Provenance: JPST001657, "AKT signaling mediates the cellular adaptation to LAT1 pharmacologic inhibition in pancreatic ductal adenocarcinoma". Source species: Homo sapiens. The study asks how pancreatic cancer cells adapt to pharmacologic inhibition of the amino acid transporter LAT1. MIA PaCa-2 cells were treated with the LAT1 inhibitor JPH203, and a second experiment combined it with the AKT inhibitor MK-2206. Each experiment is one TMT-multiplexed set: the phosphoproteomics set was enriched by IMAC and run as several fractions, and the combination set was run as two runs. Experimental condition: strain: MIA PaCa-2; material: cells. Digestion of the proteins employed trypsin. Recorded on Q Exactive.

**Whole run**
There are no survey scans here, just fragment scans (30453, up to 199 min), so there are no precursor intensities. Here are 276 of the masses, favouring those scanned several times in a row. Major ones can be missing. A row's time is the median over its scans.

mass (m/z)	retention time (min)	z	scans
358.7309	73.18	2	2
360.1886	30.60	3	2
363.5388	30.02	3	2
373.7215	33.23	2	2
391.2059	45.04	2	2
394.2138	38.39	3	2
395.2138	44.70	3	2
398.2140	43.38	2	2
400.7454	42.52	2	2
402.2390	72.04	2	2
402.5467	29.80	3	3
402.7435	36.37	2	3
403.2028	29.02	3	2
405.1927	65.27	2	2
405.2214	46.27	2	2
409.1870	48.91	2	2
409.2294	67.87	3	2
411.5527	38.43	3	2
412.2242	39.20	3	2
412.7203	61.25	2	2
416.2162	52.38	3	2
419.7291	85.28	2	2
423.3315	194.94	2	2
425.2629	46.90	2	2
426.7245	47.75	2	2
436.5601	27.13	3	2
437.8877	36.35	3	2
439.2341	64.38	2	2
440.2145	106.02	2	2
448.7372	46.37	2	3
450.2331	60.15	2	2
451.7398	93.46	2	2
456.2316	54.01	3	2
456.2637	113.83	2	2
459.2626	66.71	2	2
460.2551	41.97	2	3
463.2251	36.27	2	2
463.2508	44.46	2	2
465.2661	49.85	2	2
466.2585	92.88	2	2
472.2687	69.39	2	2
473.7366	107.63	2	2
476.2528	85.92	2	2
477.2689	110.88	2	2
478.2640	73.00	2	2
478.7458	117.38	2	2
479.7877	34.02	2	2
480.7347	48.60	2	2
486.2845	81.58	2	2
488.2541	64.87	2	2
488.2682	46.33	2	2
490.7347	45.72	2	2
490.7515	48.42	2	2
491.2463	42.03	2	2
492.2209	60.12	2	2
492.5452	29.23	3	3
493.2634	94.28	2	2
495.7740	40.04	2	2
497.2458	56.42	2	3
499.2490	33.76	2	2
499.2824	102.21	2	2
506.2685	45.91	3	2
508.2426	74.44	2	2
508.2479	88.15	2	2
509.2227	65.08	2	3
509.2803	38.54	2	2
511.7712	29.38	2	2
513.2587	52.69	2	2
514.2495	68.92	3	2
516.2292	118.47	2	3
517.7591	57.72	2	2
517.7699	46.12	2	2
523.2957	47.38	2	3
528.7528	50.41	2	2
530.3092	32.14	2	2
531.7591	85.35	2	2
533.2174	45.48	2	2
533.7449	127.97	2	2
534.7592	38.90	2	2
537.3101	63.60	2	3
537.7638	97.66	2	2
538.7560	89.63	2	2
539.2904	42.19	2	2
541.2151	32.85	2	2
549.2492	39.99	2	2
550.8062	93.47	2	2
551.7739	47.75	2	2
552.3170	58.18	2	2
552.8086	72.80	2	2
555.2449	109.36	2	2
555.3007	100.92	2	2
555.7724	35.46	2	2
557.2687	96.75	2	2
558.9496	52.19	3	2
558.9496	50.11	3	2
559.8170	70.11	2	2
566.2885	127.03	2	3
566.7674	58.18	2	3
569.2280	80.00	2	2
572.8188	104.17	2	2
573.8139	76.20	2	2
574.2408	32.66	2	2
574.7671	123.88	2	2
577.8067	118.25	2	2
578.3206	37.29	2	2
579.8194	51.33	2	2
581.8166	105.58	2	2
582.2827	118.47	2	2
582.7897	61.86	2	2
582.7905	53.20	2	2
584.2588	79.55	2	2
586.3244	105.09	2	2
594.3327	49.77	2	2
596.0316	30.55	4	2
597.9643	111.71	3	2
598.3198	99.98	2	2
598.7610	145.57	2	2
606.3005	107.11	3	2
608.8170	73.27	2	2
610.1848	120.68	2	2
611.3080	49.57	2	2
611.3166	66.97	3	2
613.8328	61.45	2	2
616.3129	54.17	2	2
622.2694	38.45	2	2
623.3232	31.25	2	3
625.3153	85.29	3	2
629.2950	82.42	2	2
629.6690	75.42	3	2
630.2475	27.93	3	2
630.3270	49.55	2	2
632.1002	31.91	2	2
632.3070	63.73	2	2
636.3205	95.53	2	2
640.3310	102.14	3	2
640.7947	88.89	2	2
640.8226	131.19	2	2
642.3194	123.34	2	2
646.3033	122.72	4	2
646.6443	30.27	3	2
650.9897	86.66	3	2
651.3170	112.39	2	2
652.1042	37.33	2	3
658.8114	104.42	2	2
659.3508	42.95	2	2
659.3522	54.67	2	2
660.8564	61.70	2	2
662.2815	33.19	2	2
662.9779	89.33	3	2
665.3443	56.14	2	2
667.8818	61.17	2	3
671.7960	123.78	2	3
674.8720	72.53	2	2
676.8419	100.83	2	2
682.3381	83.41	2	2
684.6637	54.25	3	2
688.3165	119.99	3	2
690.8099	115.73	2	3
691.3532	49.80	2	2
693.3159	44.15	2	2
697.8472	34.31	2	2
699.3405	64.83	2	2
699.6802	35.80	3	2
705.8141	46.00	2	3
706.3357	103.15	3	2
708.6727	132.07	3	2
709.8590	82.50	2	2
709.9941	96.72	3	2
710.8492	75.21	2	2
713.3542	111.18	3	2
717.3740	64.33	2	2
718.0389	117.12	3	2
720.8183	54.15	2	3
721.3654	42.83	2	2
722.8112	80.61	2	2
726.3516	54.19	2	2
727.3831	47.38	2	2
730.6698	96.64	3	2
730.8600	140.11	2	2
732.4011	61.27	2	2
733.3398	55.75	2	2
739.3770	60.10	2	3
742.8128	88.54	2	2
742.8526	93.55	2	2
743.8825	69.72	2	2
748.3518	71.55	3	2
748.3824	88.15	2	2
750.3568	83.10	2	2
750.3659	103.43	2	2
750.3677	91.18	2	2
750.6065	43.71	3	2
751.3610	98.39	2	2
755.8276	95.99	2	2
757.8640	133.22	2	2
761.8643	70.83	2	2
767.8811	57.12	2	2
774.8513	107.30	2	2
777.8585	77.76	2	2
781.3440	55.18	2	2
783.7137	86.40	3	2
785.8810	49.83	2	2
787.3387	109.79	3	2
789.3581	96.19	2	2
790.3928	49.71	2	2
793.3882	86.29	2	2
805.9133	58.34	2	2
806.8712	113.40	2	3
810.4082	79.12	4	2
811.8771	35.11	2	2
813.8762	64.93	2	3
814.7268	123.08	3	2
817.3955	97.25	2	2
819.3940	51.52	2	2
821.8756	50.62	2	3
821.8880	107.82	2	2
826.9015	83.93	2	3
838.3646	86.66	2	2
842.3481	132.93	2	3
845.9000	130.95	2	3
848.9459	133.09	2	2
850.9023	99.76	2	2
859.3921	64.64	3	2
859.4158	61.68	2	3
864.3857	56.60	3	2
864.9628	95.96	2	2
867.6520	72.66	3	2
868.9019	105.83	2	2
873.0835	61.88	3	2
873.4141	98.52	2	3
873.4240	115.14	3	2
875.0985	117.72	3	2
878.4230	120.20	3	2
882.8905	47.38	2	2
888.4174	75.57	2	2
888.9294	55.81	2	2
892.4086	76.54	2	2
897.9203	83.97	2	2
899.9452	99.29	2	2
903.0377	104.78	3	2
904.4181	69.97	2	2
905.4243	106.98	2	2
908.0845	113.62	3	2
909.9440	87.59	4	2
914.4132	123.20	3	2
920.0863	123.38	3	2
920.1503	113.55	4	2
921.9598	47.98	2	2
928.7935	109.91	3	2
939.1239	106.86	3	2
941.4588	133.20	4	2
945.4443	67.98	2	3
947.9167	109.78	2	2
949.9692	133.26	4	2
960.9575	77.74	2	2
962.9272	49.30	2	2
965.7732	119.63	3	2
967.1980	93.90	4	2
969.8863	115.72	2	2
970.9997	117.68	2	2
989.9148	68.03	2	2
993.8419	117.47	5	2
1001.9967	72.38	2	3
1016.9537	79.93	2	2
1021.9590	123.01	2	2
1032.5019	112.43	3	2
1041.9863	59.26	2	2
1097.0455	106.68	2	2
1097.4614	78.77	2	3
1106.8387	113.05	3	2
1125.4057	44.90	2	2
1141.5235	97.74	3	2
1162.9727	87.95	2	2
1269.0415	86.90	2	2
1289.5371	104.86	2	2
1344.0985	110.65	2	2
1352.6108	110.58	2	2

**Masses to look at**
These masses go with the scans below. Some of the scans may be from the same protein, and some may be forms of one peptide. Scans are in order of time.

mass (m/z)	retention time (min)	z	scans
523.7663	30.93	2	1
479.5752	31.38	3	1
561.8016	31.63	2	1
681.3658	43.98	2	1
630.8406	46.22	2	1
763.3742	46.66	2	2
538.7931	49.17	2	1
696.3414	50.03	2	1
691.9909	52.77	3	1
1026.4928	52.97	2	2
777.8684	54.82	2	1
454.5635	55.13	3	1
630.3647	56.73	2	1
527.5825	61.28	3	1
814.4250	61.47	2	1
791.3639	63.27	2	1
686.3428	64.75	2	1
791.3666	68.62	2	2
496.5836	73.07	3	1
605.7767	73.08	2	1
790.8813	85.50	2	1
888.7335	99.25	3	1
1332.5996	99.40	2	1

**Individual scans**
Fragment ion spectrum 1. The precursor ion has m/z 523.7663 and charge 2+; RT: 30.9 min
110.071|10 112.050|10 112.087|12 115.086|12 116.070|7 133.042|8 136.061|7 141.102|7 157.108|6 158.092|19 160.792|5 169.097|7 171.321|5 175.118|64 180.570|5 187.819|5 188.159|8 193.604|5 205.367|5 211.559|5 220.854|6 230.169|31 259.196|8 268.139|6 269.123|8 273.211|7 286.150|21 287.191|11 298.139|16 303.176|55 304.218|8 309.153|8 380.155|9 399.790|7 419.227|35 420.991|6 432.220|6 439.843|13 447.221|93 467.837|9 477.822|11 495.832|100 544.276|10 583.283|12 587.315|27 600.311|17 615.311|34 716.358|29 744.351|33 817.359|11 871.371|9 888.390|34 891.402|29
Annotation:
y1 175.118
y2 303.176
y3 432.220
y5 600.311
b1 287.191
b2 447.221
b3 544.276
b4 615.311
b5 744.351
y1-H2O 157.108
y1-NH3 158.092
y2-NH3 286.150
y5-NH3 583.283
a1 259.196
a2 419.227
a4 587.315
a5 716.358
int PA-CO 141.102
int PA 169.097
int PAE 298.139
Imm-R-NH3 112.087
Imm-C(cam) 133.042
tag ion 230.169
Possible peptides:
* (tmt)-GC(cam)PAEQR (prob. 0.99)

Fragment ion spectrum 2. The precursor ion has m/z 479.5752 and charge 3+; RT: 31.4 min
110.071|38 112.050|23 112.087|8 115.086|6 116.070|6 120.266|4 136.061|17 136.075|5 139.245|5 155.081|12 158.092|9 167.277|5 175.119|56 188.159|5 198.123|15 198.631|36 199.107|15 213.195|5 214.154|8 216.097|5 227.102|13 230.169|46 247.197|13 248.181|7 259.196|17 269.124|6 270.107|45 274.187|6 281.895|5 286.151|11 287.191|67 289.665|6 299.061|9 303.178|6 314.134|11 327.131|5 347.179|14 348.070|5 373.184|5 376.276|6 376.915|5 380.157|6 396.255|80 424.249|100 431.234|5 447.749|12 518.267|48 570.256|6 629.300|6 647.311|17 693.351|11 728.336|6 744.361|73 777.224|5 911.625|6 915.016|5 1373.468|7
Annotation:
y1 175.119
y2 303.178
y3 431.234
y4 518.267
y5 647.311
y6 744.361
b1 287.191
b2 424.249
b4++ 289.665
b5 693.351
b5++ 347.179
y1-NH3 158.092
y2-NH3 286.151
y5-H2O 629.300
a1 259.196
a2 396.255
int PG 155.081
int PE-CO 199.107
int SQ 216.097
int PE 227.102
int PGD 270.107
int PES 314.134
Imm-H 110.071
Imm-R-NH3 112.087
tag ion 230.169
Possible peptides:
* (tmt)-GHPGDPESQQR (prob. 0.99)

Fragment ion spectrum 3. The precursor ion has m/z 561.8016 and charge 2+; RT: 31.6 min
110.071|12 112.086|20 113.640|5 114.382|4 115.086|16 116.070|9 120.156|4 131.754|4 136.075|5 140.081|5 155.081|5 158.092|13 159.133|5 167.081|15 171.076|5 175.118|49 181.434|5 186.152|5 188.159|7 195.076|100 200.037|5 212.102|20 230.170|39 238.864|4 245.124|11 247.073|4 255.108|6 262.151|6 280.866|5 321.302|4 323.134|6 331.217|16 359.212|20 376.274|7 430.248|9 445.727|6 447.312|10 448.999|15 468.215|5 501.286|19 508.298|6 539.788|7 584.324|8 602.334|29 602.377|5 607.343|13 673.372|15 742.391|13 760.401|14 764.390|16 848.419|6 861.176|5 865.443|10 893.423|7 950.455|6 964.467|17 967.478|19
Annotation:
y1 175.118
y2 262.151
y8 764.390
b1 359.212
b2 430.248
b3 501.286
b4 602.334
b5 673.372
b6 760.401
y1-NH3 158.092
y2-NH3 245.124
b4-H2O 584.324
b6-H2O 742.391
a1 331.217
Imm-R-NH3 112.086
tag ion 230.170
Possible peptides:
* (tmt)-EAATASTSR (prob. 0.99)

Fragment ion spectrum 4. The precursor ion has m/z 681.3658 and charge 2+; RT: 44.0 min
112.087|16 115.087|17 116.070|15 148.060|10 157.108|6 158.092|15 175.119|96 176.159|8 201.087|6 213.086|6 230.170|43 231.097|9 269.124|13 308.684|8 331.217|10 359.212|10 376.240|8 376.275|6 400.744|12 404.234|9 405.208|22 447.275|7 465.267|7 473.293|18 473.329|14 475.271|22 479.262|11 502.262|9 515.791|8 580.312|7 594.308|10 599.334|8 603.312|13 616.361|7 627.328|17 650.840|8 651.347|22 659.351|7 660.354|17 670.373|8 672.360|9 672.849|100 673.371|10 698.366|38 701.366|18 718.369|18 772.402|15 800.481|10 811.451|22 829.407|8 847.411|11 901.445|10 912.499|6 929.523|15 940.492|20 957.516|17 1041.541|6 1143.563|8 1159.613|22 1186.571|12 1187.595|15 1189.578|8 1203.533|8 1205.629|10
Annotation:
y1 175.119
y3 405.208
y6 718.369
y7 847.411
y8++ 502.262
b1 359.212
b6 957.516
b6++ 479.262
b8 1187.595
b8++ 594.308
y1-H2O 157.108
y1-NH3 158.092
y7-H2O 829.407
b3-NH3 627.328
b4-NH3 698.366
b5-NH3 811.451
b6-NH3 940.492
b7-NH3 1041.541
a1 331.217
a3 616.361
a6 929.523
a8 1159.613
parent-H2O++ 672.360
parent-NH3++ 672.849
int EA 201.087
int ET-H2O 213.086
int ET 231.097
Imm-R-NH3 112.087
tag ion 230.170
Possible peptides:
* (tmt)-EREALETER (prob. 0.99)

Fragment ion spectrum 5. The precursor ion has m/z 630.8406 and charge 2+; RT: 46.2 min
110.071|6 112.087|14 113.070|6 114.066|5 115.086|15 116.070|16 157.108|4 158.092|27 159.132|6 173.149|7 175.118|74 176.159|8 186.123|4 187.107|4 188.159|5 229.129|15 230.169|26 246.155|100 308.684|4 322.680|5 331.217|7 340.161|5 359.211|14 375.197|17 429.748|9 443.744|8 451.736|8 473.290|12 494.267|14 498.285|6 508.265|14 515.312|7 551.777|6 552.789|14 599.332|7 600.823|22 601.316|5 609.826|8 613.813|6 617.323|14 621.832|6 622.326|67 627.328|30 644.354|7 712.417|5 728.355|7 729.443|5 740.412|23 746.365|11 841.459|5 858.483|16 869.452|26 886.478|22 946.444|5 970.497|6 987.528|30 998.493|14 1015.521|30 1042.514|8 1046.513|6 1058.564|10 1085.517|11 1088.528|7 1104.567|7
Annotation:
y1 175.118
y2 246.155
y3 375.197
y5 617.323
y6 746.365
y7++ 451.736
b1 359.211
b2 515.312
b3 644.354
b5 886.478
b5++ 443.744
b6 1015.521
b6++ 508.265
y1-H2O 157.108
y1-NH3 158.092
y2-NH3 229.129
y6-H2O 728.355
b2-NH3 498.285
b3-NH3 627.328
b4-NH3 740.412
b5-NH3 869.452
b6-NH3 998.493
a1 331.217
a5 858.483
a6 987.528
parent-H2O++ 621.832
parent-NH3++ 622.326
Imm-R-NH3 112.087
tag ion 230.169
Possible peptides:
* (tmt)-ERELEEAR (prob. 0.99)

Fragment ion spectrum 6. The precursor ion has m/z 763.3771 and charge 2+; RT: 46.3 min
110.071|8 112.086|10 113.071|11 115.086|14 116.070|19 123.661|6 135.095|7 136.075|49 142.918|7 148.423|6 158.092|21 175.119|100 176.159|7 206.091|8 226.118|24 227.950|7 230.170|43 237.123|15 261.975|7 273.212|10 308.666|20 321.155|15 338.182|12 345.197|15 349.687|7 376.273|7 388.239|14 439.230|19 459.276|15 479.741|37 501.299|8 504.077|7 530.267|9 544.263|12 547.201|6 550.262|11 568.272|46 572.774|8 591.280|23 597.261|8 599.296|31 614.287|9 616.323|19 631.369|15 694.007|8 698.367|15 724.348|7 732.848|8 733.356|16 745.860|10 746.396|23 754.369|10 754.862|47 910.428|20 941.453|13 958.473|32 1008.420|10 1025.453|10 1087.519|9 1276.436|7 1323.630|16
Annotation:
y1 175.119
y2 338.182
y3 439.230
y4 568.272
y7 910.428
y8 1025.453
y9++ 591.280
b1 345.197
b2 501.299
b3 616.323
b6 958.473
b6++ 479.741
b7 1087.519
b7++ 544.263
y1-NH3 158.092
y2-NH3 321.155
y4-H2O 550.262
y8-NH3 1008.420
b3-NH3 599.296
b4-NH3 698.367
b6-NH3 941.453
parent-H2O++ 754.369
parent-NH3++ 754.862
Imm-R-NH3 112.086
Imm-Y 136.075
tag ion 230.170
Possible peptides:
* (tmt)-DRDVQDETYR (prob. 0.99)

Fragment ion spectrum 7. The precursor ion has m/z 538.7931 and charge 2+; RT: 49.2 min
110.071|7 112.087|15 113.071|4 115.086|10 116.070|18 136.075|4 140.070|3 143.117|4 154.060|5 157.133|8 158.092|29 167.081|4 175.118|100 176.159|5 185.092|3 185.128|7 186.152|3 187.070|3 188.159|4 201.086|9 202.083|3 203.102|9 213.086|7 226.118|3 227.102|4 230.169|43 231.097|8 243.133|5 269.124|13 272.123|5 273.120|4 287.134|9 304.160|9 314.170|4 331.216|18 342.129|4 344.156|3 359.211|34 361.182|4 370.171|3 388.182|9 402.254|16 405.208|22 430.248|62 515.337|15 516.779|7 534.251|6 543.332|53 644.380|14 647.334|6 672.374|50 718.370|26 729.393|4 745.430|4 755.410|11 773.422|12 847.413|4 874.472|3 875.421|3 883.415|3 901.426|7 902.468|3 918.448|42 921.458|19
Relative to scan 4, the neutral mass is about 285.15 Da lighter. Recurring here: that scan's b1, y1, y3 and y6. Shifted by that mass: that scan's b6 to 672.374 (b4 here), b8 to 902.468 (b6 here).
Annotation:
y1 175.118
y2 304.160
y3 405.208
y4 534.251
y5 647.334
y6 718.370
b1 359.211
b2 430.248
b3 543.332
b4 672.374
b5 773.422
b6 902.468
y1-NH3 158.092
y2-NH3 287.134
y3-NH3 388.182
b5-H2O 755.410
a1 331.216
a2 402.254
a3 515.337
a4 644.380
a5 745.430
a6 874.472
int AL-CO 157.133
int AL 185.128
int ET-CO 203.102
int ET-H2O 213.086
int ET 231.097
int LE 243.133
int ALE 314.170
Imm-R-NH3 112.087
tag ion 230.169
Possible peptides:
* (tmt)-EALETER (prob. 0.99)

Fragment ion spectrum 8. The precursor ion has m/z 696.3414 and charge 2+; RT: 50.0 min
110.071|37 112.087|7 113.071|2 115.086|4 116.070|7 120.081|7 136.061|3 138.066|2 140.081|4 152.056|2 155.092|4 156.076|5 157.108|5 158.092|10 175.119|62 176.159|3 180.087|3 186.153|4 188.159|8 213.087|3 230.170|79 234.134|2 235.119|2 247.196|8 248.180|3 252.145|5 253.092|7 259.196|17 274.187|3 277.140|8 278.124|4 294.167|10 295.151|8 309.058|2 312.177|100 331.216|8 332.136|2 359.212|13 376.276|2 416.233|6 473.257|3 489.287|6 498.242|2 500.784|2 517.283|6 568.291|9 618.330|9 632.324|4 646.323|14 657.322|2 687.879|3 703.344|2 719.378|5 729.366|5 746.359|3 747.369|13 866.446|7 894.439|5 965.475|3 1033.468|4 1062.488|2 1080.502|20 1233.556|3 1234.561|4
Annotation:
y1 175.119
y2 312.177
y4 498.242
y6 746.359
y9 1033.468
b1 359.212
b2 416.233
b3 517.283
b4 646.323
b5 747.369
b6 894.439
b7 965.475
b8 1080.502
y1-H2O 157.108
y1-NH3 158.092
y2-H2O 294.167
y2-NH3 295.151
b5-H2O 729.366
b8-H2O 1062.488
a1 331.216
a3 489.287
a4 618.330
a5 719.378
a6 866.446
int DH 253.092
Imm-H 110.071
Imm-R-NH3 112.087
Imm-F 120.081
tag ion 230.170
Possible peptides:
* (tmt)-EGTETFADHR (prob. 0.99)

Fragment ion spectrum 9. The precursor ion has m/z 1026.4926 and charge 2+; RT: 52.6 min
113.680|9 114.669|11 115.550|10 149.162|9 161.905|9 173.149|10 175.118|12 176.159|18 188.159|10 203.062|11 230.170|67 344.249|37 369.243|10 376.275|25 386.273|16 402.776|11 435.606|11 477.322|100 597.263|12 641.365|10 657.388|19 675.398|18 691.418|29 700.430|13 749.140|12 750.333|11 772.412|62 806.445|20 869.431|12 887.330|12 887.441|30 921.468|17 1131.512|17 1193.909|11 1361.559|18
Annotation:
y1 376.275
y2 477.322
y4 691.418
y5 806.445
y6 921.468
b1 386.273
b4 657.388
b5 772.412
b6 887.441
b8 1131.512
b10 1361.559
b6-H2O 869.431
tag ion 230.170
Possible peptides:
* (tmt)-RAAEDDEDDDVDTK(tmt) (prob. 0.99)

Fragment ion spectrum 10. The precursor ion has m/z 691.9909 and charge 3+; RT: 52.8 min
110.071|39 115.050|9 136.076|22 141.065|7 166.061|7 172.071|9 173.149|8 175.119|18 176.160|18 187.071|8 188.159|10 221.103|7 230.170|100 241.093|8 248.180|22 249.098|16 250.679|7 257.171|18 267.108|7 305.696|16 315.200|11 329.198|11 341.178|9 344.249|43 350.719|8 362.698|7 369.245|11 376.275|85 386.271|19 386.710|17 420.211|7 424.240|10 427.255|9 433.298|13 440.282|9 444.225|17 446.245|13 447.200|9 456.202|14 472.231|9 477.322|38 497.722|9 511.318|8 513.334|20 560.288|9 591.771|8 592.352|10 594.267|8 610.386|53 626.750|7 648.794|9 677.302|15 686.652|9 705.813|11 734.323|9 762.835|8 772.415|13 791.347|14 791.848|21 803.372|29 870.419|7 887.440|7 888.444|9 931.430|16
Relative to scan 9, the neutral mass is about 21.98 Da heavier. Recurring here: scan 9's b1, b5, b6, y1 and y2.
Annotation:
y1 376.275
y2 477.322
y3 592.352
y6++ 472.231
y8++ 594.267
b1 386.271
b4++ 329.198
b5 772.415
b5++ 386.710
b6 887.440
b6++ 444.225
b2-NH3 440.282
b3-NH3 511.318
b6-NH3 870.419
tag ion 230.170
Possible peptides:
* (tmt)-RAAEDDEDDDVDTK(tmt) with a sodium ion in place of a proton (+21.982 Da) (unlocalised) (prob. 0.90)

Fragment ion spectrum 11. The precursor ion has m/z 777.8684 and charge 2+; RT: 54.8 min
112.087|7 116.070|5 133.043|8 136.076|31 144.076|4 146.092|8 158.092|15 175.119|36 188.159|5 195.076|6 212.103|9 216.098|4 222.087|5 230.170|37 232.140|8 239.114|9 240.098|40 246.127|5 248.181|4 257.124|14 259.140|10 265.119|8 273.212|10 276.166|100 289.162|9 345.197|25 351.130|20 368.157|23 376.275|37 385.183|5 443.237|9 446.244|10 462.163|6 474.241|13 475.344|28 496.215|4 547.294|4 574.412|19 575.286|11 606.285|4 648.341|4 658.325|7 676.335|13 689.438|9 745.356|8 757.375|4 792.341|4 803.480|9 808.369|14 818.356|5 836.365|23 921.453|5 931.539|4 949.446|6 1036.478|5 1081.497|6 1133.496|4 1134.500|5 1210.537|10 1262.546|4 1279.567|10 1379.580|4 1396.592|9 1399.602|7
Annotation:
y1 175.119
y2 276.166
y5 606.285
y9 1081.497
y10 1210.537
b1 345.197
b2 474.241
b3 575.286
b4 676.335
b5 836.365
b6 949.446
b7 1036.478
b9 1279.567
y1-NH3 158.092
y2-NH3 259.140
b4-H2O 658.325
b5-H2O 818.356
b9-NH3 1262.546
a2 446.244
a3 547.294
a4 648.341
a5 808.369
a6 921.453
Imm-R-NH3 112.087
Imm-C(cam) 133.043
tag ion 230.170
Possible peptides:
* (tmt)-DETTC(cam)ISQDTR (prob. 0.99)

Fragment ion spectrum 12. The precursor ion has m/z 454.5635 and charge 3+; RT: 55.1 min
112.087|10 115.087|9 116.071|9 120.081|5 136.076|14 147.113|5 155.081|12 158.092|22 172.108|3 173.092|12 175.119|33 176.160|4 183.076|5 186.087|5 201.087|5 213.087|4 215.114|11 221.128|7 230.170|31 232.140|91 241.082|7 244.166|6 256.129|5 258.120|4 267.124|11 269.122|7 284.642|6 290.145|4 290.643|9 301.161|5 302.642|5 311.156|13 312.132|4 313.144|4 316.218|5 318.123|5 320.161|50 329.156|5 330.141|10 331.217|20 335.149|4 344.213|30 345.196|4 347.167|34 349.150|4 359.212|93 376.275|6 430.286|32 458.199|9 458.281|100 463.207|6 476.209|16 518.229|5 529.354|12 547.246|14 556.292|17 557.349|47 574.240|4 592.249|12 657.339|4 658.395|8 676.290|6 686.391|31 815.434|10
Annotation:
y1 175.119
y2 232.140
y3 347.167
y4 476.209
y5 547.246
y6 676.290
b1 359.212
b2 458.281
b3 557.349
b4 686.391
b5 815.434
y1-NH3 158.092
y2-NH3 215.114
y3-H2O 329.156
y3-NH3 330.141
y4-H2O 458.199
a1 331.217
a2 430.286
a3 529.354
a4 658.395
int EA-CO 173.092
int EA-H2O 183.076
int EA 201.087
Imm-R-NH3 112.087
tag ion 230.170
Possible peptides:
* (tmt)-EVVEEAEN(deam)GR (prob. 0.99)

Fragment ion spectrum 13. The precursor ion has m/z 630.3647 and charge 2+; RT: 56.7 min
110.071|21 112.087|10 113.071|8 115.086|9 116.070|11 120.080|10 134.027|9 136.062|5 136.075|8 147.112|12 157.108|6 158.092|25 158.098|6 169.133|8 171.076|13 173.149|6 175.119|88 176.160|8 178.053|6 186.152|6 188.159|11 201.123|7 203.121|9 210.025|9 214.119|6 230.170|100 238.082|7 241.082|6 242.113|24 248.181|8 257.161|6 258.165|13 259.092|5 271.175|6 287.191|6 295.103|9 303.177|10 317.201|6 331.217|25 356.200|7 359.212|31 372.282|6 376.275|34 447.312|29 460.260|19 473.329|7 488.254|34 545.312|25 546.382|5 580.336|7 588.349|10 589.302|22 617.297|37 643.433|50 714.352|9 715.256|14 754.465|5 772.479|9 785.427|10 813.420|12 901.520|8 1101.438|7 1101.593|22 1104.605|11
Annotation:
y1 376.275
y2 447.312
y3 546.382
y4 643.433
y5 772.479
y6 901.520
b1 359.212
b2 488.254
b3 617.297
b4 714.352
b5 813.420
y5-H2O 754.465
a1 331.217
a2 460.260
a3 589.302
a5 785.427
tag ion 230.170
Possible peptides:
* (tmt)-EEEPVAK(tmt) (prob. 0.99)

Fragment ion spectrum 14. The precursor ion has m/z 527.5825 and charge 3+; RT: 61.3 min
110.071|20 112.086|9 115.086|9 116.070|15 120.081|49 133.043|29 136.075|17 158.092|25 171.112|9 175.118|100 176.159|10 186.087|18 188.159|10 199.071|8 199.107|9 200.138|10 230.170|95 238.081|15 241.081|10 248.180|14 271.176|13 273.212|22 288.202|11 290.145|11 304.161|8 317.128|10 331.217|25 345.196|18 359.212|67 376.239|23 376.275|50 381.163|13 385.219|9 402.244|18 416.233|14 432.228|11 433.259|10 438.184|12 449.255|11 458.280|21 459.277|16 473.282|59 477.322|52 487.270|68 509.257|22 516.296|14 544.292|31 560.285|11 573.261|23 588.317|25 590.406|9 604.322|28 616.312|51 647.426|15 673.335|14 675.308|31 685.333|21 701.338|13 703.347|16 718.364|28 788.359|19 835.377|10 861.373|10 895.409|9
Annotation:
y1 175.118
y2 288.202
y3 402.244
y4 473.282
y5 604.322
y6 718.364
b1 359.212
b2 487.270
b3 616.312
b4 703.347
y1-NH3 158.092
y2-NH3 271.176
y3-NH3 385.219
y6-NH3 701.338
y7-NH3 861.373
b4-H2O 685.333
a1 331.217
a2 459.277
a3 588.317
int AN 186.087
int NMA 317.128
Imm-R-NH3 112.086
Imm-C(cam) 133.043
tag ion 230.170
Possible peptides:
* (tmt)-EQESC(cam)NMANIR (prob. 0.99)

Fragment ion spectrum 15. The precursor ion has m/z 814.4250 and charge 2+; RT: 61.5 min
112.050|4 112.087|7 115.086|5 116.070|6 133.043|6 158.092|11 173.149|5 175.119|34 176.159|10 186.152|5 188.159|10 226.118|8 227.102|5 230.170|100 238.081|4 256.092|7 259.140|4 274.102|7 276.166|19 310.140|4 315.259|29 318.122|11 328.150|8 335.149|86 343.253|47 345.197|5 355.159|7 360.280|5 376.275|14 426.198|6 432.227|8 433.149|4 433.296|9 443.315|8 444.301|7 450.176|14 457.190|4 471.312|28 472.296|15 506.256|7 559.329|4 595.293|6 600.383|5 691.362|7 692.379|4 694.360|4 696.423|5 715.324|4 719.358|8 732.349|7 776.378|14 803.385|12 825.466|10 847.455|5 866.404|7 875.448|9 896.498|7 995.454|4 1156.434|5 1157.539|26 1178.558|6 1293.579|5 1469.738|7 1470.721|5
Annotation:
y1 175.119
y2 276.166
y4 506.256
y6 732.349
y7 803.385
y10 1157.539
b1 343.253
b2 471.312
b4 696.423
b5 825.466
b6 896.498
y1-NH3 158.092
y2-NH3 259.140
y6-NH3 715.324
a1 315.259
a2 443.315
int PET-H2O 310.140
int PET 328.150
int PQE 355.159
int PQEA 426.198
int PETE 457.190
Imm-R-NH3 112.087
tag ion 230.170
Possible peptides:
* (tmt)-LQPQEAPETETR (prob. 0.99)

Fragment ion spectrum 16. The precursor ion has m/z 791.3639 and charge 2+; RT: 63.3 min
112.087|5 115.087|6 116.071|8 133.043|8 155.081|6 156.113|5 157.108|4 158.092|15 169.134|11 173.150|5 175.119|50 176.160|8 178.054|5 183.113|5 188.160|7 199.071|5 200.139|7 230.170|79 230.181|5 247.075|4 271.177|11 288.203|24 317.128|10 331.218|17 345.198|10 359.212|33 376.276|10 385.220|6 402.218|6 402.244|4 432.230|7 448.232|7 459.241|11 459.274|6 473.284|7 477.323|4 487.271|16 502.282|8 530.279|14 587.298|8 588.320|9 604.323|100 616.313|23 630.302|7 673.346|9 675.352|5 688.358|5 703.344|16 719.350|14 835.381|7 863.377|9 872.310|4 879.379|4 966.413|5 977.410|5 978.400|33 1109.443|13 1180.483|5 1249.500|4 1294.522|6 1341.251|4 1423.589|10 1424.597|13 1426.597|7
Compared with scan 14, the neutral mass is about 0.99 Da heavier. The peaks in common include that scan's b2, b3, b4, y1, y2, y3, y4 and y5. Shifted by that mass: scan 14's y6 to 719.350.
Annotation:
y1 175.119
y2 288.203
y3 402.244
y4 473.284
y5 604.323
y6 719.350
y7 879.379
y8 966.413
b1 359.212
b2 487.271
b3 616.313
b4 703.344
b5 863.377
b6 978.400
b7 1109.443
b8 1180.483
b9 1294.522
y1-H2O 157.108
y1-NH3 158.092
y2-NH3 271.177
y3-NH3 385.220
y5-NH3 587.298
a1 331.218
a2 459.274
a3 588.320
a4 675.352
a5 835.381
int N(deam)M 247.075
int MAN 317.128
Imm-R-NH3 112.087
Imm-C(cam) 133.043
tag ion 230.170
Possible peptides:
* (tmt)-EQESC(cam)N(deam)MANIR (prob. 0.99)

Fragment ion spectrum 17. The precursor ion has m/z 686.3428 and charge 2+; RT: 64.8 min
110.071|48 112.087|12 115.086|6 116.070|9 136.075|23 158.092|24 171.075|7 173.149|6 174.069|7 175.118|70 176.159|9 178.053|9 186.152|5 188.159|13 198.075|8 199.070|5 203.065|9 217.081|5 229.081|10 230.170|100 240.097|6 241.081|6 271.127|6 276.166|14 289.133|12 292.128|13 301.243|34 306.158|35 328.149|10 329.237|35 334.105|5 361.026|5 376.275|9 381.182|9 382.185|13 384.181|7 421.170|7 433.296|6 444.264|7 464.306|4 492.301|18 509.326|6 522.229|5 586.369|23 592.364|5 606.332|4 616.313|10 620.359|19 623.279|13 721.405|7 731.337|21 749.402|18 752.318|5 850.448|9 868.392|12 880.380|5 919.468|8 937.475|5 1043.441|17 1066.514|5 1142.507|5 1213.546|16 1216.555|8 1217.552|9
Annotation:
y1 175.118
y2 306.158
y4 522.229
y5 623.279
y6 752.318
y7 880.380
y8 1043.441
b1 329.237
b2 492.301
b3 620.359
b4 749.402
b5 850.448
b6 937.475
b7 1066.514
y1-NH3 158.092
y2-NH3 289.133
b6-H2O 919.468
a1 301.243
a2 464.306
a3 592.364
a4 721.405
int SE-H2O 199.070
int SE 217.081
int YQ 292.128
int YQE 421.170
Imm-R-NH3 112.087
Imm-Y 136.075
tag ion 230.170
Possible peptides:
* (tmt)-VYQETSEMR (prob. 0.99)

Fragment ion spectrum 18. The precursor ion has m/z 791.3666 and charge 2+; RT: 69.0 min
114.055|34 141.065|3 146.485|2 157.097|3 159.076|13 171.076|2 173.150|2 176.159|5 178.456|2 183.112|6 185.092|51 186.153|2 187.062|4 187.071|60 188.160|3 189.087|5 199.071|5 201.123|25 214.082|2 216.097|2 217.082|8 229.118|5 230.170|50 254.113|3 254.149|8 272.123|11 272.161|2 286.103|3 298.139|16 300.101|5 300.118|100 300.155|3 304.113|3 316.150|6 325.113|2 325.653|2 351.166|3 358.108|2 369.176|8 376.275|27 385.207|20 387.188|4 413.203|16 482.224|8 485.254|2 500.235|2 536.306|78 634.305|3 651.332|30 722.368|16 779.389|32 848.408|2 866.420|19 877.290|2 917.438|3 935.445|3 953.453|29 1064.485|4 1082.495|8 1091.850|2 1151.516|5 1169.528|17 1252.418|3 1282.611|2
Annotation:
y1 376.275
y2 536.306
y3 651.332
y4 722.368
y5 779.389
y6 866.420
y7 953.453
y8 1082.495
y9 1169.528
y10 1282.611
b1 114.055
b2 185.092
b3 300.118
b4 413.203
b5 500.235
y3-NH3 634.305
y6-H2O 848.408
y7-H2O 935.445
y8-H2O 1064.485
y9-H2O 1151.516
b5-H2O 482.224
a2 157.097
a3 272.123
a4 385.207
int AD-CO 159.076
int IS-H2O 183.112
int AD 187.071
int SE-CO 189.087
int SE-H2O 199.071
int IS 201.123
int SGA 216.097
int SE 217.082
int DI 229.118
int SES-H2O 286.103
int DIS-H2O 298.139
int ADI 300.155
int SES 304.113
int DIS 316.150
int ADIS 387.188
tag ion 230.170
Possible peptides:
* (ac)-AADISESSGADC(cam)K(tmt) (prob. 0.99)

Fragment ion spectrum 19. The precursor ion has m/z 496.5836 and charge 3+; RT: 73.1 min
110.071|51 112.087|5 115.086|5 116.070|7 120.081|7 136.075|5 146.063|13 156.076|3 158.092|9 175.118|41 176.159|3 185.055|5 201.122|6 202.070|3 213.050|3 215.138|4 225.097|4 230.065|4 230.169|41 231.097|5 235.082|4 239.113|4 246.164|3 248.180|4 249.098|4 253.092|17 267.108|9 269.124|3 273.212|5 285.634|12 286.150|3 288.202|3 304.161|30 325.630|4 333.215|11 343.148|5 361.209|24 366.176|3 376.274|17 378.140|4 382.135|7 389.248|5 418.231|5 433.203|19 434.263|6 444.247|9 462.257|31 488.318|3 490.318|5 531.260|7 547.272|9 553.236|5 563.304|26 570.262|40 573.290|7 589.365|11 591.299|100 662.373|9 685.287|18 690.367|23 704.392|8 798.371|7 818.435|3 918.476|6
Annotation:
y1 175.118
y2 304.161
y3 433.203
y4 570.262
y4++ 285.634
y5 685.287
y5++ 343.148
y6 798.371
b1 361.209
b2 462.257
b3 591.299
b4 690.367
b6 918.476
y1-NH3 158.092
y2-H2O 286.150
y4-NH3 553.236
b2-H2O 444.247
b3-H2O 573.290
a1 333.215
a2 434.263
a3 563.304
a4 662.373
int DH-CO 225.097
int TE 231.097
int HE-CO 239.113
int HE-H2O 249.098
int DH 253.092
int HE 267.108
int LDH 366.176
int DHE 382.135
Imm-H 110.071
Imm-R-NH3 112.087
tag ion 230.169
Possible peptides:
* (tmt)-MTEVLDHEER (prob. 0.99)

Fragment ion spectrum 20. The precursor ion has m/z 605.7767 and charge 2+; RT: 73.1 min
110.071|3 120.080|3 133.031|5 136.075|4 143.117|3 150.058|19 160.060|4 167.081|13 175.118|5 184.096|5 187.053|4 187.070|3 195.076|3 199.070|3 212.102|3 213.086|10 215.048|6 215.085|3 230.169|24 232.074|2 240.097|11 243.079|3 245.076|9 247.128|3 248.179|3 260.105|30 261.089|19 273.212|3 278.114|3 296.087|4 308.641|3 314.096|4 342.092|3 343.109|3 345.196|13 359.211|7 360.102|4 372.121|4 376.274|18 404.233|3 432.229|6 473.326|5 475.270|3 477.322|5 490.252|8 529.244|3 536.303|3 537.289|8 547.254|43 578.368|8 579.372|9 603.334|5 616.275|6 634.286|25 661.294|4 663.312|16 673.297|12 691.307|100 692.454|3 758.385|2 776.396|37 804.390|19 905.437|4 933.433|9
Annotation:
y1 150.058
y2 278.114
b1 345.196
b2 432.229
b3 547.254
b4 634.286
b5 691.307
b6 804.390
b7 933.433
y2-H2O 260.105
y2-NH3 261.089
b3-H2O 529.244
b4-H2O 616.275
b5-H2O 673.297
a2 404.233
a5 663.312
a6 776.396
a7 905.437
tag ion 230.169
Possible peptides:
* (tmt)-DSDSGLEQM (prob. 0.99)

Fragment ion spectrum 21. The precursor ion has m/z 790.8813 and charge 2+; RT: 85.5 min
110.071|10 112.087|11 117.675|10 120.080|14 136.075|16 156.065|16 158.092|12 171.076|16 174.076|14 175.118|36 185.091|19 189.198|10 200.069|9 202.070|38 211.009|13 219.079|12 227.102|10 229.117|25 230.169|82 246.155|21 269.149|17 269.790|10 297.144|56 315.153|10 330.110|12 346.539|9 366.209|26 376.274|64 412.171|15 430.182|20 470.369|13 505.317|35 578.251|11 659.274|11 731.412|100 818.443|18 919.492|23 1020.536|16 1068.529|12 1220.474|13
Annotation: no assignments
Possible peptides: unknown

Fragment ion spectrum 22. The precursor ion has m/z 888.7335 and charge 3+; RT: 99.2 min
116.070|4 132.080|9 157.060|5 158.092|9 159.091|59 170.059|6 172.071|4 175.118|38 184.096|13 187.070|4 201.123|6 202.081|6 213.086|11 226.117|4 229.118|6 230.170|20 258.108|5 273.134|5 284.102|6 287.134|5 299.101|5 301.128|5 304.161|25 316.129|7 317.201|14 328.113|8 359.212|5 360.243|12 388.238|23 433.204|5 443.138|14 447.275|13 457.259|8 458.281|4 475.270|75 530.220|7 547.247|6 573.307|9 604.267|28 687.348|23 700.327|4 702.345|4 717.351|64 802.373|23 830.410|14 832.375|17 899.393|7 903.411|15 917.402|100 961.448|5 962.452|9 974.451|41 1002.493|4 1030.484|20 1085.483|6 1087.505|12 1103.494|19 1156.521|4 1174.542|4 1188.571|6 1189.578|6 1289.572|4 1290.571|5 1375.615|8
Annotation:
y1 175.118
y2 304.161
y3 433.204
y4 547.247
y5 604.267
y6 717.351
y7 832.375
y8 903.411
y9 974.451
y10 1103.494
y11 1289.572
b1 317.201
b2 388.238
b3 475.270
b5 687.348
b6 802.373
b7 917.402
b8 1030.484
b9 1087.505
b10 1174.542
b12 1375.615
y1-NH3 158.092
y2-NH3 287.134
y4-NH3 530.220
y6-NH3 700.327
y10-H2O 1085.483
b3-H2O 457.259
b7-H2O 899.393
b10-H2O 1156.521
a2 360.243
a3 447.275
a8 1002.493
int GN 172.071
int AD 187.070
int DL-CO 201.123
int SN 202.081
int PD 213.086
int DL 229.118
int AAD 258.108
int NW-CO 273.134
int NW 301.128
int WE 316.129
int PDD 328.113
int PDDD 443.138
Imm-W 159.091
tag ion 230.170
y11 iso1 1290.571
Possible peptides:
* (tmt)-SASPDDDLGSSNWEAADLGNEER (prob. 0.99)

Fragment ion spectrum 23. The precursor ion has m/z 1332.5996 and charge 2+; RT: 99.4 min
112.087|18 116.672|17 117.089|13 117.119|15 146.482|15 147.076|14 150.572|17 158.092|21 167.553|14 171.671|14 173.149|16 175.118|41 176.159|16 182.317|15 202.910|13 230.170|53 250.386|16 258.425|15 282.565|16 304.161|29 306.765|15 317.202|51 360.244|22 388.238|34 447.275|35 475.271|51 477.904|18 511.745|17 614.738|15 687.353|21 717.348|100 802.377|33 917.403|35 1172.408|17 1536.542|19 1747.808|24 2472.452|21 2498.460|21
Same neutral mass as scan 22, at another charge and at about the same time. The peaks in common include that scan's b2, b3, b5, b6, b7, y1, y2 and y6.
Annotation:
y1 175.118
y2 304.161
y6 717.348
b1 317.202
b2 388.238
b3 475.271
b5 687.353
b6 802.377
b7 917.403
y1-NH3 158.092
a2 360.244
a3 447.275
Imm-R-NH3 112.087
tag ion 230.170
Possible peptides:
* (tmt)-SASPDDDLGSSNWEAADLGNEER (prob. 0.90)

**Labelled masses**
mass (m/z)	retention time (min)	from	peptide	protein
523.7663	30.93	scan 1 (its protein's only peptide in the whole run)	(tmt)-GC(cam)PAEQR	ERBB2 (rests on one peptide)
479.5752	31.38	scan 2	(tmt)-GHPGDPESQQR	TLN1
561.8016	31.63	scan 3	(tmt)-EAATASTSR	TONSL
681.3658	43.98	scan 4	(tmt)-EREALETER	YARS2
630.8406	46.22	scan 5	(tmt)-ERELEEAR	TLN1 (or a close relative)
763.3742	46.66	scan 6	(tmt)-DRDVQDETYR	PUS1
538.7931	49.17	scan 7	(tmt)-EALETER	YARS2
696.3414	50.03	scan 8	(tmt)-EGTETFADHR	TLN1
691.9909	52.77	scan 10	(tmt)-RAAEDDEDDDVDTK(tmt) with a sodium ion in place of a proton (+21.982 Da); the site is not settled	PTMA
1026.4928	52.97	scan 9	(tmt)-RAAEDDEDDDVDTK(tmt)	PTMA
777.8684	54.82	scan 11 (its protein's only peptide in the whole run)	(tmt)-DETTC(cam)ISQDTR	DIS3L2 (rests on one peptide)
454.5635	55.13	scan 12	(tmt)-EVVEEAEN(deam)GR	PTMA
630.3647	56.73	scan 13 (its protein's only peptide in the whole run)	(tmt)-EEEPVAK(tmt)	HMCES (rests on one peptide)
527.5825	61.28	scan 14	(tmt)-EQESC(cam)NMANIR	UTP6
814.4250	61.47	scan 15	(tmt)-LQPQEAPETETR	TONSL
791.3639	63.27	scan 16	(tmt)-EQESC(cam)N(deam)MANIR	UTP6
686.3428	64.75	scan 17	(tmt)-VYQETSEMR	MLF2
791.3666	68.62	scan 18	(ac)-AADISESSGADC(cam)K(tmt)	DENR
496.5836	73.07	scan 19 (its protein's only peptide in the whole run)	(tmt)-MTEVLDHEER	TFIP11 (rests on one peptide)
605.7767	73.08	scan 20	(tmt)-DSDSGLEQM	MLF2
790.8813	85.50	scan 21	unlabelled	-
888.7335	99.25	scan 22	(tmt)-SASPDDDLGSSNWEAADLGNEER	SMAP
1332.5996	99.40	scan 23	(tmt)-SASPDDDLGSSNWEAADLGNEER	SMAP

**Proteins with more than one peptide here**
- Scans 2, 5 and 8: 3 peptides of Talin-1 (TLN1, Q9Y490). These scans cover residues 1174-1184, 2007-2016 and 2512-2519 of its 2541 residues. 1 of the peptides could also come from a close relative.
- Scans 3 and 15: 2 peptides of Tonsoku-like protein (TONSL, Q96HA7). These scans cover residues 444-455 and 781-789 of its 1378 residues.
- Scans 4 and 7: 2 peptides of Tyrosine--tRNA ligase, mitochondrial (YARS2, Q9Y2Z4). These scans cover residues 128-136 of its 477 residues.
- Scans 9, 10 and 12: 2 peptides of Prothymosin alpha (PTMA, P06454). These scans cover residues 22-31 and 90-103 of its 111 residues.
- Scans 17 and 20: 2 peptides of Myeloid leukemia factor 2 (MLF2, Q15773). These scans cover residues 120-128 and 143-151 of its 248 residues.